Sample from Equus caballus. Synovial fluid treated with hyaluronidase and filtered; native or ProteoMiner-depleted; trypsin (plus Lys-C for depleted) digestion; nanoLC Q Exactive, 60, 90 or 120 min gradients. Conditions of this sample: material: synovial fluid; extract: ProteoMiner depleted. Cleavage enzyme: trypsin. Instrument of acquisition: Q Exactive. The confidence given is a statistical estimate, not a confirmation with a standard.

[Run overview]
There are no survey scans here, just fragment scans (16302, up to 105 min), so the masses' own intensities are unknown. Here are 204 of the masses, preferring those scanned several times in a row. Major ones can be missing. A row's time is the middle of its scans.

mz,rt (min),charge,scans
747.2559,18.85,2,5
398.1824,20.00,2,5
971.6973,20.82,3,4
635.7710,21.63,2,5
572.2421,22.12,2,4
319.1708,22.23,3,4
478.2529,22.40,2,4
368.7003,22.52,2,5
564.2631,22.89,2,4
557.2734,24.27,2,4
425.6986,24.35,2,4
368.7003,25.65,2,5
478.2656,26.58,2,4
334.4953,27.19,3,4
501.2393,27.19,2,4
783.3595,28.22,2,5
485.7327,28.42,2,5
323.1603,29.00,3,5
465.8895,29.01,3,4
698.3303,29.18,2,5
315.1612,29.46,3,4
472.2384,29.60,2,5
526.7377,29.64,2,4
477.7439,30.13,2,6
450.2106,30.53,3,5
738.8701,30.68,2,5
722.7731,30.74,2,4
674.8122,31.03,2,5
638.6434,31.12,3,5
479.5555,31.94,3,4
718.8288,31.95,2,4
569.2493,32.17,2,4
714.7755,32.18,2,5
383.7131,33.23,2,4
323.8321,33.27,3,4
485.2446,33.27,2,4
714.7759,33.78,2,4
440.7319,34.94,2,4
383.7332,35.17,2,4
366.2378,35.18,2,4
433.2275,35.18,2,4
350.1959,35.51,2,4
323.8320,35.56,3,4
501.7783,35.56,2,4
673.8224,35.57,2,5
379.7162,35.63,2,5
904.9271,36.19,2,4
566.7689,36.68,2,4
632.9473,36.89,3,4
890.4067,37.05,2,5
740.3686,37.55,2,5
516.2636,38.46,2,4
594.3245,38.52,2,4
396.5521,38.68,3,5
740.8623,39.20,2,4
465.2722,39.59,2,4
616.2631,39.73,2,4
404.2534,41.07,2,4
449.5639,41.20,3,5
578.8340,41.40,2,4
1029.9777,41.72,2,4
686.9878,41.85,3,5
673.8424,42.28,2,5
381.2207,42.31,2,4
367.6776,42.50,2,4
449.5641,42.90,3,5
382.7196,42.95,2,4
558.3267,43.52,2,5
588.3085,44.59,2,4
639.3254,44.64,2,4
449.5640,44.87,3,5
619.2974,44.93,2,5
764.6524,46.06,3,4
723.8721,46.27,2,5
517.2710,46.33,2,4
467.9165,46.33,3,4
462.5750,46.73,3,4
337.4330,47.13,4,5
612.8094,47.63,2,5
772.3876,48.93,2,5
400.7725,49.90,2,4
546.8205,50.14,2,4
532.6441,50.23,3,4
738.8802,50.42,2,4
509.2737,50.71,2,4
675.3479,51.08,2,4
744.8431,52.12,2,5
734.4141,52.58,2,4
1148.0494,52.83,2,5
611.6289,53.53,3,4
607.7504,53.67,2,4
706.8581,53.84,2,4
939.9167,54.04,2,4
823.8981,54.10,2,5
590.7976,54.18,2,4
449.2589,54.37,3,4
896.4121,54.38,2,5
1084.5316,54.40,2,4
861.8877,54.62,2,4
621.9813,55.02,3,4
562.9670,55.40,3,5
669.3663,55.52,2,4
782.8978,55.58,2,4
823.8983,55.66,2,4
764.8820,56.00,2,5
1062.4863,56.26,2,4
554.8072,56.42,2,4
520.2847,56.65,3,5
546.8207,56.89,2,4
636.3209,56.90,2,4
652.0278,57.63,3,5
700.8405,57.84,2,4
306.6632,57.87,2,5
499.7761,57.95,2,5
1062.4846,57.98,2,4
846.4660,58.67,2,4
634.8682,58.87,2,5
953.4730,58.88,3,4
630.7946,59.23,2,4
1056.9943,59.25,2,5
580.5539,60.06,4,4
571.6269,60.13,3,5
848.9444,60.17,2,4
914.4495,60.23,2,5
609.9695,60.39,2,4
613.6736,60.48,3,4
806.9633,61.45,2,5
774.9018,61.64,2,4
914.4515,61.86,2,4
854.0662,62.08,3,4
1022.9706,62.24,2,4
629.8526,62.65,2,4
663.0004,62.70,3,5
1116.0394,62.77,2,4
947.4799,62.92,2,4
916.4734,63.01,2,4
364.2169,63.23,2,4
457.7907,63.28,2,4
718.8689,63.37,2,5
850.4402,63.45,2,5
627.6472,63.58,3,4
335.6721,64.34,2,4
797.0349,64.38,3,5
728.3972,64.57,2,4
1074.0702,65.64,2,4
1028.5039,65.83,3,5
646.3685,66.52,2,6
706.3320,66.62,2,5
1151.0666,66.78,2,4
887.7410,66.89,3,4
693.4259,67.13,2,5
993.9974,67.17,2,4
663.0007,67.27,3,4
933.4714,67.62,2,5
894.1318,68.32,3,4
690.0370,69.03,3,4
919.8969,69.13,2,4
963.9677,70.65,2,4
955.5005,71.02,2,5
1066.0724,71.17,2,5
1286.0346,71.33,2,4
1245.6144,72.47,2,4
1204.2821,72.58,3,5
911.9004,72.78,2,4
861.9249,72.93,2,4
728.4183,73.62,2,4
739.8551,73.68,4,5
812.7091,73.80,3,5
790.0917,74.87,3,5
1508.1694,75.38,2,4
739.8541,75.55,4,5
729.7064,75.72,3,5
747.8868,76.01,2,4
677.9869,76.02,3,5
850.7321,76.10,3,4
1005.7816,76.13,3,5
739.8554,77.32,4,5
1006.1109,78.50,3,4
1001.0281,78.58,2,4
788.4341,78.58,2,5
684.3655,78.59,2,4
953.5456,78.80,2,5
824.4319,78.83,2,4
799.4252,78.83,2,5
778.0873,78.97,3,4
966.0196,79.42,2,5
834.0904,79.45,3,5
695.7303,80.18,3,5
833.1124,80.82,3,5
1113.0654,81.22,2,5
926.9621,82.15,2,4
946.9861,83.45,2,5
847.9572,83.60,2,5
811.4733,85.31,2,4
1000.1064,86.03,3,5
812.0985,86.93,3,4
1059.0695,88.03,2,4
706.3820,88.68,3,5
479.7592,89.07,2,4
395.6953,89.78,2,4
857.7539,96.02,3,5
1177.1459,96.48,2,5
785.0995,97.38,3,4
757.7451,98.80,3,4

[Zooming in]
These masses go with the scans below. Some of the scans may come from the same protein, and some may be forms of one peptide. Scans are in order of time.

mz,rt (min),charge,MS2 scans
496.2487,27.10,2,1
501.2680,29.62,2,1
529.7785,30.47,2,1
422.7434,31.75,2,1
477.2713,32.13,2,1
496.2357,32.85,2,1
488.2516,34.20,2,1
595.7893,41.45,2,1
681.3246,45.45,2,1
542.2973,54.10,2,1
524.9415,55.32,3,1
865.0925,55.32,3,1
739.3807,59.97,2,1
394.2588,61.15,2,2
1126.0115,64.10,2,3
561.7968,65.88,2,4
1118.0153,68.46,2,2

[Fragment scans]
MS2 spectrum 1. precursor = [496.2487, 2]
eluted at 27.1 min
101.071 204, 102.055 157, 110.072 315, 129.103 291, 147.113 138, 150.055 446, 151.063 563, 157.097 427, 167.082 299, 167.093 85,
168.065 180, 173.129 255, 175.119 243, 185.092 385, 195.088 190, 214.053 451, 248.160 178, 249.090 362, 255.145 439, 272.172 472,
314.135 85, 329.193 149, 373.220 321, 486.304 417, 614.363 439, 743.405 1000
Ion assignments:
imm. Q: 101.07
imm. E: 102.06
y1: 175.12
b2-64: 185.09
b2: 249.09
y2-17: 255.15
y2: 272.17
b3-64: 314.14
y3: 373.22
y4: 486.30
y5: 614.36
y6: 743.41
Call: TM[Oxidation]EQLTPR, 99%

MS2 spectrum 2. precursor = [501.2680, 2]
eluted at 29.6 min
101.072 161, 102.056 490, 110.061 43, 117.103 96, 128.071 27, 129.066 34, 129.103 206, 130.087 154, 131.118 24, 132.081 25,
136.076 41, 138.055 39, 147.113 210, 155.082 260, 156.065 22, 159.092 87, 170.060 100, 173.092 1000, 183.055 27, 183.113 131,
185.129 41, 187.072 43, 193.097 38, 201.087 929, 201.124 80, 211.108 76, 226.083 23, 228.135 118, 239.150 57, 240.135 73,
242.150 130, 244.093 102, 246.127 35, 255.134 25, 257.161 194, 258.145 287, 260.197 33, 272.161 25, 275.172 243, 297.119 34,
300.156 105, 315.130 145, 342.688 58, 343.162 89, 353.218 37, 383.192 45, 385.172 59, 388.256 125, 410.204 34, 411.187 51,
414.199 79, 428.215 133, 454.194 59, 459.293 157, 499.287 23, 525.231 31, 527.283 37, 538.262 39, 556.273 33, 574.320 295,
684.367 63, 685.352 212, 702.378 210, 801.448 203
Ion assignments:
imm. Q: 101.07
imm. E: 102.06
y1-18: 129.10
y1-17: 130.09
y1: 147.11
a2: 173.09
internal AL: 185.13
internal DA: 187.07
b2: 201.09
internal VQ: 228.14
internal LQ: 242.15
internal QD: 244.09
y2-18: 257.16
y2-17: 258.15
a3: 272.16
y2: 275.17
b3: 300.16
internal QDA: 315.13
y6-18^2: 342.69
internal VQD: 343.16
y3: 388.26
b4-18: 410.20
b4-17: 411.19
internal VQDA: 414.20
b4: 428.22
y4: 459.29
b5-18: 525.23
y5: 574.32
y6-18: 684.37
y6-17: 685.35
y6: 702.38
y7: 801.45
Call: AEVQDALQK, 99%

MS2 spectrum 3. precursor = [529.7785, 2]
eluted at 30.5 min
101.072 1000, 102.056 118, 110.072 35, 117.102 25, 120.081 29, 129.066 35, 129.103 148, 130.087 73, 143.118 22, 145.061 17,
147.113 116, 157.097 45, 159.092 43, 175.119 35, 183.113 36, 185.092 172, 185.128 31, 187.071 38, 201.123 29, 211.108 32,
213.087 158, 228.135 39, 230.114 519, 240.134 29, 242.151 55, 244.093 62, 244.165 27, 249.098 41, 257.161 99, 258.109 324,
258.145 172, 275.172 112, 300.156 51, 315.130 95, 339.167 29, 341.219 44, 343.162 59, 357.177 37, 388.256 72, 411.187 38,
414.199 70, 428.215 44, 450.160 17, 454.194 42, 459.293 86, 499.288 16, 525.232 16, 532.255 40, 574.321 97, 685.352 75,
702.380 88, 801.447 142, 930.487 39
Compared with scan 2, this peptide measures about 57.02 Da heavier. The peaks in common include scan 2's y1, y2, y3, y4, y5, y6 and y7. Moved by the same mass: that scan's b2 to 258.11, b3 to 357.18.
Ion assignments:
a1: 101.07
imm. E: 102.06
b1: 129.07
y1-18: 129.10
y1-17: 130.09
y1: 147.11
internal AL: 185.13
internal DA: 187.07
internal VQ: 228.14
a2: 230.11
internal LQ: 242.15
internal QD: 244.09
y2-18: 257.16
b2: 258.11
y2-17: 258.15
y2: 275.17
internal DAL: 300.16
internal QDA: 315.13
b3-18: 339.17
internal VQD: 343.16
b3: 357.18
y3: 388.26
internal VQDA: 414.20
internal QDAL: 428.22
y4: 459.29
y5: 574.32
y6-17: 685.35
y6: 702.38
y7: 801.45
y8: 930.49
Call: [Carbamidomethyl]-AEVQDALQK, 80%

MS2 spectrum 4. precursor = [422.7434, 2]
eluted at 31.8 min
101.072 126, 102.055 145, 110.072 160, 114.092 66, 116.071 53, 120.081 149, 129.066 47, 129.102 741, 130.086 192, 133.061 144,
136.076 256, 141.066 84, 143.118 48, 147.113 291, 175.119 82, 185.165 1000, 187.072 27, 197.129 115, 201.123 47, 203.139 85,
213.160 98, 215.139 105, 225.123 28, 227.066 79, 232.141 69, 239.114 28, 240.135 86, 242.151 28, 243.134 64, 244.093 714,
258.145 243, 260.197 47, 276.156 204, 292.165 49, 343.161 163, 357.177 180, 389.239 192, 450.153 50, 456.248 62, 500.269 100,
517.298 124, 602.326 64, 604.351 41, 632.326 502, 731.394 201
Ion assignments:
imm. Q: 101.07
imm. E: 102.06
y1-18: 129.10
y1-17: 130.09
y1: 147.11
a2: 185.17
b2: 213.16
internal LE-28: 215.14
internal LE-18: 225.12
internal QL: 242.15
internal LE: 243.13
internal DQ: 244.09
y2-18: 258.15
y2: 276.16
internal VDQ: 343.16
internal DQL: 357.18
y3: 389.24
b4: 456.25
y4-17: 500.27
y4: 517.30
y5: 632.33
y6: 731.39
Call: LVDQLEK, 99%

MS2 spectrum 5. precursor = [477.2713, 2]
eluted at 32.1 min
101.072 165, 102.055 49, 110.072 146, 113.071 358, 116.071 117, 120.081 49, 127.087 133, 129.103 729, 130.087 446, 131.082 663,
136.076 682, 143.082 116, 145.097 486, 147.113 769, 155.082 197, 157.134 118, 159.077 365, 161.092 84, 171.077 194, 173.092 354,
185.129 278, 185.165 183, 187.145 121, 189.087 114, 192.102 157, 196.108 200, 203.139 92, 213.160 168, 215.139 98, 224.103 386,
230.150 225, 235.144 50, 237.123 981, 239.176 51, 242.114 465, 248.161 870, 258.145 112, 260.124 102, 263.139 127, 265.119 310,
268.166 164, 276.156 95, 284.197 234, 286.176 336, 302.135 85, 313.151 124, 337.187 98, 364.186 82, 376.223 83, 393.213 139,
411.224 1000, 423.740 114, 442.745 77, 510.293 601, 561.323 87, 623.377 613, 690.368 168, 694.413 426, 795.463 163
Ion assignments:
y1-18: 129.10
y1-17: 130.09
a2: 131.08
imm. Y: 136.08
internal TA-28: 145.10
y1: 147.11
internal TA-18: 155.08
internal AL-28: 157.13
b2: 159.08
internal ST-28: 161.09
internal ST-18: 171.08
internal TA: 173.09
internal AL: 185.13
internal LV-28: 185.17
internal ST: 189.09
internal LV: 213.16
y2-18: 230.15
internal VY-28: 235.14
internal YT-28: 237.12
b3-18: 242.11
y2: 248.16
b3: 260.12
internal VY: 263.14
internal YT: 265.12
internal TAL-18: 268.17
internal ALV: 284.20
internal TAL: 286.18
b4-18: 313.15
internal VYT: 364.19
internal LVY: 376.22
y3-18: 393.21
y3: 411.22
y4: 510.29
y5: 623.38
y6: 694.41
y7: 795.46
Call: ASTALVYTK, 99%

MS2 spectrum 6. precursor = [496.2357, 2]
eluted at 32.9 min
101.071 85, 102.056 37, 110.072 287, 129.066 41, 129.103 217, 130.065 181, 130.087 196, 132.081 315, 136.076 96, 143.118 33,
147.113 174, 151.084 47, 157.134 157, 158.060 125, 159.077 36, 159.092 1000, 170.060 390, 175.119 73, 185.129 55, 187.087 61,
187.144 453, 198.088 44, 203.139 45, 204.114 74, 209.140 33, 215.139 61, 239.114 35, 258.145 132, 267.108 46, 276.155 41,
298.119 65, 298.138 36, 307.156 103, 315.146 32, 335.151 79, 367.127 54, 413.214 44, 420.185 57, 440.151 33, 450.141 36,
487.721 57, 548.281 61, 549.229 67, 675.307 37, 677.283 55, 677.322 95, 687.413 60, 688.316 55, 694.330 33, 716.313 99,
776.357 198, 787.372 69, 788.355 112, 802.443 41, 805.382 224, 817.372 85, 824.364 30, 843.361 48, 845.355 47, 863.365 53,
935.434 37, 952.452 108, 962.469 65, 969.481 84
Ion assignments:
imm. Q: 101.07
imm. E: 102.06
imm. H: 110.07
y1-18: 129.10
y1-17: 130.09
y1: 147.11
imm. W: 159.09
y2-18: 258.15
y2: 276.16
b2-17: 298.12
b2: 315.15
y3: 413.21
precursor-17^2: 487.72
y5: 677.32
a5: 688.32
b5: 716.31
y6-18: 787.37
y6-17: 788.36
y6: 805.38
b6: 845.36
Call: WQELHEK with a sodium ion in place of a proton (+21.982 Da); the site is not settled, 90%

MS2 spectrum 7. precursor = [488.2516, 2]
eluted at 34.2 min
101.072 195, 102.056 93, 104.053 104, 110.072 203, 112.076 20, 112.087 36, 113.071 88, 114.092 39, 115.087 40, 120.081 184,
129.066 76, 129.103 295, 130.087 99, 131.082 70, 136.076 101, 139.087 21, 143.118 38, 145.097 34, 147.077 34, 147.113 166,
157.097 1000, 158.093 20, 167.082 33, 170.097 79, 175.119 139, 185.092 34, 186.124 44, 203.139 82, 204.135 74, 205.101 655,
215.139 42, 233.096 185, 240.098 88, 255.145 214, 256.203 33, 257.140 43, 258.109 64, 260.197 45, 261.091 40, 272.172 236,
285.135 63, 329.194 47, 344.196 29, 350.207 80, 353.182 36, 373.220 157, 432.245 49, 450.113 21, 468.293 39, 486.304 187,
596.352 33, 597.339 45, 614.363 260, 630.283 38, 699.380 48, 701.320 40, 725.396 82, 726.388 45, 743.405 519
Compared with scan 1, the neutral mass is about 15.99 Da lighter. Shared peaks include scan 1's y1, y2, y3, y4, y5 and y6. Shifted by that mass: scan 1's b2 to 233.10.
Ion assignments:
imm. Q: 101.07
imm. E: 102.06
imm. M: 104.05
imm. R-17: 112.09
y1-17: 158.09
y1: 175.12
a2: 205.10
internal LT: 215.14
b2: 233.10
internal EQ-18: 240.10
y2-17: 255.15
internal EQ: 258.11
internal ME: 261.09
y2: 272.17
y3: 373.22
y4-18: 468.29
y4: 486.30
y5-18: 596.35
y5-17: 597.34
y5: 614.36
y6-18: 725.40
y6: 743.41
Call: TMEQLTPR, 99%

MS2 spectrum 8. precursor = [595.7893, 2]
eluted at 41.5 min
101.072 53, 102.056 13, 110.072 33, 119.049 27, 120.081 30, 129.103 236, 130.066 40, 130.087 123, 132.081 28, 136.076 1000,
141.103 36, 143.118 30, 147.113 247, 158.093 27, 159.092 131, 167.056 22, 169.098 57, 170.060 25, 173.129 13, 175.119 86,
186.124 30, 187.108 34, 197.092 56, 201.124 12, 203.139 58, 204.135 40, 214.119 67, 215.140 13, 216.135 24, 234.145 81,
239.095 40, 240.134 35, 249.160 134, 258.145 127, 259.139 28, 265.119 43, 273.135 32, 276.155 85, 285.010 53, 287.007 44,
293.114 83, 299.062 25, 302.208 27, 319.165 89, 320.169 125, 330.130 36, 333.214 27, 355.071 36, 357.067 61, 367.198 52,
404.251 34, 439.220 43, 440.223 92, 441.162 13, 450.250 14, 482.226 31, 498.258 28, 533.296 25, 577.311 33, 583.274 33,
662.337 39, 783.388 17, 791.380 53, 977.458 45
Ion assignments:
imm. E: 102.06
y1-18: 129.10
y1-17: 130.09
y1: 147.11
imm. W: 159.09
a2: 186.12
b2-17: 197.09
b2: 214.12
y2-18: 216.14
y2: 234.15
y5-18^2: 258.15
internal EEA: 330.13
y3: 333.21
y4: 404.25
y5: 533.30
y6: 662.34
y7: 791.38
y8: 977.46
Call: VNWEEEAVSK, 99%

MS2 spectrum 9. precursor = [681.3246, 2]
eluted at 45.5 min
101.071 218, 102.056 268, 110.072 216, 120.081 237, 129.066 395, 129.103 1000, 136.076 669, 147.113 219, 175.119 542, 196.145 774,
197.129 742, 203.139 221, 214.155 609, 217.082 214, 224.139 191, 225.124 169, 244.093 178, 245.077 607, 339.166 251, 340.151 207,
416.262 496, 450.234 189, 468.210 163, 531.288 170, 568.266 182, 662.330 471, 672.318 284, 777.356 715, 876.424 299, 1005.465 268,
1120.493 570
Ion assignments:
a1: 101.07
imm. E: 102.06
y1: 175.12
a2: 214.16
internal DE-28: 217.08
b2-18: 224.14
b2-17: 225.12
internal DE: 245.08
b3-18: 339.17
b3-17: 340.15
y3: 416.26
b4-18: 468.21
y4: 531.29
b5-17: 568.27
y5: 662.33
precursor-18^2: 672.32
y6: 777.36
y7: 876.42
y8: 1005.47
y9: 1120.49
Call: QIDEVDMDLQR, 99%

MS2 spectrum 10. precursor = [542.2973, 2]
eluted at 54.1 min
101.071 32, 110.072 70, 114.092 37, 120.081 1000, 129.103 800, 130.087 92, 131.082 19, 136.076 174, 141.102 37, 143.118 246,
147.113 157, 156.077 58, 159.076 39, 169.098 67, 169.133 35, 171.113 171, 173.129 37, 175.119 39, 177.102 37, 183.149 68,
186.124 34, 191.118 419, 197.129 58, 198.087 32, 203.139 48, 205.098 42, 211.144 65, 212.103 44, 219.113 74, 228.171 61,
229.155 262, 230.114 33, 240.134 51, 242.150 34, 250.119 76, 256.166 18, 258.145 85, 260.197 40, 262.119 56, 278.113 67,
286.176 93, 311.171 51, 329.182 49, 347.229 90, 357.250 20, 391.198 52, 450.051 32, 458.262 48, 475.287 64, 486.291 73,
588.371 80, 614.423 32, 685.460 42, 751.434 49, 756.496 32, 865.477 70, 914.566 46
Ion assignments:
imm. Q: 101.07
imm. F: 120.08
y1-18: 129.10
y1-17: 130.09
imm. Y: 136.08
y1: 147.11
a2: 191.12
b2: 219.11
internal NY-28: 250.12
y2: 260.20
internal FN: 262.12
internal NY: 278.11
y5-17^2: 286.18
y3: 347.23
internal NYL: 391.20
y4-17: 458.26
y4: 475.29
y5: 588.37
y6: 751.43
y7: 865.48
Call: AFNYLQSIK, 99%
Probably co-isolated: AVASAAAALVLK (2+), giving b2 171.11, b3 242.15, b4 329.18, y6 614.42, y7 685.46, y8 756.50, y10 914.57

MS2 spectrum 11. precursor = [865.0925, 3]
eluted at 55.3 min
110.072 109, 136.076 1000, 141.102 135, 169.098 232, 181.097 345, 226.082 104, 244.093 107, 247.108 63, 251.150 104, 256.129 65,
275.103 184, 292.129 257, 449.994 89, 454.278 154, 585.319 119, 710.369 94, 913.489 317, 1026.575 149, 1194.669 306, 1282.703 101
Ion assignments:
imm. H: 110.07
imm. Y: 136.08
internal PA-28: 141.10
internal PA: 169.10
internal EN-18: 226.08
internal EN: 244.09
internal HL: 251.15
internal ASP: 256.13
b2-17: 275.10
b2: 292.13
y4: 454.28
y5: 585.32
y9: 913.49
y10: 1026.58
y12: 1194.67
Call: YQSSENSLSSSAASPAIGTVAMHLGK, 60%

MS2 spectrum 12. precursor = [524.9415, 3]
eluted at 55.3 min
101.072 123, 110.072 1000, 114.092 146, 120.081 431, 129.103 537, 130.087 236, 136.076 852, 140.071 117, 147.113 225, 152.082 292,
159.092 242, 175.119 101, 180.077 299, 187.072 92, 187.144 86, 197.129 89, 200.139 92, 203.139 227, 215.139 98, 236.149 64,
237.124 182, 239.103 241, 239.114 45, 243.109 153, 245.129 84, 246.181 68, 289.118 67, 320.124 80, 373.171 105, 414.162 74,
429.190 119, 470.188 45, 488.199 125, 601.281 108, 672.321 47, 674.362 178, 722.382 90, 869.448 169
Ion assignments:
imm. Q: 101.07
y1-18: 129.10
y1-17: 130.09
y1: 147.11
imm. W: 159.09
y2: 246.18
b3: 373.17
b4-18: 470.19
b4: 488.20
b5: 601.28
b6: 672.32
y5: 674.36
Call: KEDDLANINQWVK, 99%

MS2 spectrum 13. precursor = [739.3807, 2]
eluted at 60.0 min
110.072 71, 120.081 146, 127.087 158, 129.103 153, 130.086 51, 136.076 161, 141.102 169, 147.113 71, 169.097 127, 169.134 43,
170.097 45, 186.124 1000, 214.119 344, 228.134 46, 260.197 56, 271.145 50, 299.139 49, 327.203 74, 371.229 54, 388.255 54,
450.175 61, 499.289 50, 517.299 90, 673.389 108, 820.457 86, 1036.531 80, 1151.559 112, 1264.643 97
Ion assignments:
imm. F: 120.08
y1-18: 129.10
y1-17: 130.09
y1: 147.11
a2: 186.12
b2: 214.12
y2: 260.20
b3: 327.20
y3-17: 371.23
y3: 388.26
y4-18: 499.29
y4: 517.30
y6: 673.39
y7: 820.46
y9: 1036.53
y10: 1151.56
y11: 1264.64
Call: NVLDSEFGVEQLK, 99%

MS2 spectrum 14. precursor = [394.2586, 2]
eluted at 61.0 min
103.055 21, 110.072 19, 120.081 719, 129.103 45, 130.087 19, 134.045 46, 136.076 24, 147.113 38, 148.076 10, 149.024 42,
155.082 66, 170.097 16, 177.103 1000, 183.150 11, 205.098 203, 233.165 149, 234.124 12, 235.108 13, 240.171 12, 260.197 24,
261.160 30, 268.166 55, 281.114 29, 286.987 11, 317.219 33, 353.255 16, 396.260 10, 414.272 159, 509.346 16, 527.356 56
Ion assignments:
imm. F: 120.08
y1-18: 129.10
y1-17: 130.09
y1: 147.11
internal PG: 155.08
a2: 233.17
y2: 260.20
b2: 261.16
internal IPG: 268.17
y3: 317.22
y4-18: 396.26
y4: 414.27
y5: 527.36
Call: FIIPGLK, 99%

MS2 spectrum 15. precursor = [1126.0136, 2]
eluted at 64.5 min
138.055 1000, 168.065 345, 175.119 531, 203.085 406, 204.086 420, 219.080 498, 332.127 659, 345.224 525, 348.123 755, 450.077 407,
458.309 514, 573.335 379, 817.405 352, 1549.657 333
Ion assignments:
y1: 175.12
b2: 219.08
y3: 345.22
b3: 348.12
y4: 458.31
y5: 573.34
y7: 817.41
y13: 1549.66
Call: AM[Oxidation]ELLQEEDLMDEDDIAVR, 80% or AMELLQEEDLM[Oxidation]DEDDIAVR, 5%

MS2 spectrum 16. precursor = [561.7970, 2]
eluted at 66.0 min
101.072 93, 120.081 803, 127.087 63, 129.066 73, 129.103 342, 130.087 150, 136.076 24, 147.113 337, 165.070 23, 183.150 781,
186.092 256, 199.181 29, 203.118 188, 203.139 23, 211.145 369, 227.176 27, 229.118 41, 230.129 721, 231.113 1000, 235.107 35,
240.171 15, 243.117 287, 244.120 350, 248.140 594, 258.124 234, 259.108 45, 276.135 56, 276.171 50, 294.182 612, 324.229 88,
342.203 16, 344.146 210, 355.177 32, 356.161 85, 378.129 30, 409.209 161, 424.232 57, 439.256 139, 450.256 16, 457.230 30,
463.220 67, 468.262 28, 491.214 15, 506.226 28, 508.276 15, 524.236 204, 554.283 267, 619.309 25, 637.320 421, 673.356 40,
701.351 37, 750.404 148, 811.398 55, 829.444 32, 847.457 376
Ion assignments:
a1: 101.07
imm. F: 120.08
y1-18: 129.10
y1-17: 130.09
y1: 147.11
internal PI-28: 183.15
internal IL-28: 199.18
internal PI: 211.15
internal IL: 227.18
internal LD: 229.12
a2: 248.14
b2-18: 258.12
b2-17: 259.11
b2: 276.14
y2-18: 276.17
y2: 294.18
internal PIL: 324.23
internal ILD: 342.20
internal LDD: 344.15
b3-18: 355.18
b3-17: 356.16
internal DDF: 378.13
y3: 409.21
y7^2: 424.23
internal PILD: 439.26
internal ILDD: 457.23
b4-18: 468.26
internal LDDF: 491.21
y4-18: 506.23
y4: 524.24
internal PILDD: 554.28
y5-18: 619.31
y5: 637.32
internal PILDDF: 701.35
y6: 750.40
b7-18: 811.40
y7-18: 829.44
y7: 847.46
Call: QFPILDDFK, 99%

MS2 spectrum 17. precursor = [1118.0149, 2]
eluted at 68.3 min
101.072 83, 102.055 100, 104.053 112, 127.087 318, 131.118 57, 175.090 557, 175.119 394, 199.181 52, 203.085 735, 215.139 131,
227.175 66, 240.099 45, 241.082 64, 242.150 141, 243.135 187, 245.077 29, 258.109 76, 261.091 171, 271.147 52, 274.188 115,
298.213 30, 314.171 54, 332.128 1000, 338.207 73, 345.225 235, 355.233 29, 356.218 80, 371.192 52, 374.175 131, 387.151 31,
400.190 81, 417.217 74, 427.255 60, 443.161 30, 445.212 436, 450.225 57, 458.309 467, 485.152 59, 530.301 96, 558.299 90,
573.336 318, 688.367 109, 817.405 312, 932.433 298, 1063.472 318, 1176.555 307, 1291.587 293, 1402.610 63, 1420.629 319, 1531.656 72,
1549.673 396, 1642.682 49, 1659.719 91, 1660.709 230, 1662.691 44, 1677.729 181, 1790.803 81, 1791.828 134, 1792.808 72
Ion assignments:
imm. Q: 101.07
imm. E: 102.06
imm. M: 104.05
a2: 175.09
y1: 175.12
internal LL-28: 199.18
b2: 203.09
internal EL-28: 215.14
internal LL: 227.18
internal QE-18: 240.10
internal LQ: 242.15
internal EL: 243.14
internal ED: 245.08
internal QE: 258.11
internal ME: 261.09
y2: 274.19
b3: 332.13
internal ELL-18: 338.21
y3: 345.23
internal LLQ: 355.23
internal ELL: 356.22
internal LQE: 371.19
internal MEL: 374.18
internal QEE: 387.15
a4: 417.22
b4: 445.21
y4: 458.31
a5: 530.30
b5: 558.30
y5: 573.34
y6: 688.37
y7: 817.41
y8: 932.43
y9: 1063.47
y10: 1176.56
y11: 1291.59
y12-18: 1402.61
y12: 1420.63
y13-18: 1531.66
y13: 1549.67
y14-18: 1659.72
y14-17: 1660.71
b14: 1662.69
y14: 1677.73
y15: 1790.80
Call: AMELLQEEDLMDEDDIAVR, 99%

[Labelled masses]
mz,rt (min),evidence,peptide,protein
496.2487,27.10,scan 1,TM[Oxidation]EQLTPR,APOB
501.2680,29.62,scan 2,AEVQDALQK,C4a anaphylatoxin (A0A9L0R7H5)
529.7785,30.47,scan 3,[Carbamidomethyl]-AEVQDALQK (uncertain),"C4a anaphylatoxin (A0A9L0R7H5), if the peptide is right"
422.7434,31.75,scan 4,LVDQLEK,SERPIND1
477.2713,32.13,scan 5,ASTALVYTK,APOB
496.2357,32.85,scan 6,WQELHEK with a sodium ion in place of a proton (+21.982 Da) (unlocalised),APOA1
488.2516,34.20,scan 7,TMEQLTPR,APOB
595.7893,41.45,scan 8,VNWEEEAVSK,APOB
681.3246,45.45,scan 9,QIDEVDMDLQR,APOB
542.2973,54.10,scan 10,AFNYLQSIK,APOB
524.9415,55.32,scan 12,KEDDLANINQWVK,SERPINF2
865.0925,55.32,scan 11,YQSSENSLSSSAASPAIGTVAMHLGK (uncertain),"APOB, if the peptide is right"
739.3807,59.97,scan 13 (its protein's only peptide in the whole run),NVLDSEFGVEQLK,PLA2G7 (rests on one peptide)
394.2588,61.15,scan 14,FIIPGLK,APOB
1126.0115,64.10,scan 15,AM[Oxidation]ELLQEEDLMDEDDIAVR (site uncertain),C4a anaphylatoxin (A0A9L0R7H5)
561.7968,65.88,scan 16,QFPILDDFK,SERPIND1
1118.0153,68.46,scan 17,AMELLQEEDLMDEDDIAVR,C4a anaphylatoxin (A0A9L0R7H5)

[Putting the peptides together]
- Scans 1, 5, 7, 8, 9, 10 and 14: 6 peptides of Apolipoprotein B (APOB, A0A3Q2HRX3). These scans cover residues 493-500, 3696-3704, 3722-3728, 4044-4053, 4110-4120 and 4281-4289 of its 4562 residues. Scan 11 may belong here too.
- Scans 2, 15 and 17: 2 peptides of C4a anaphylatoxin (LOC100059239, A0A9L0R7H5). These scans cover residues 317-325 and 757-775 of its 1744 residues. Scan 3 may belong here too.
- Scans 4 and 16: 2 peptides of Serpin family D member 1 (SERPIND1, F7BM31). These scans cover residues 23-29 and 226-234 of its 496 residues.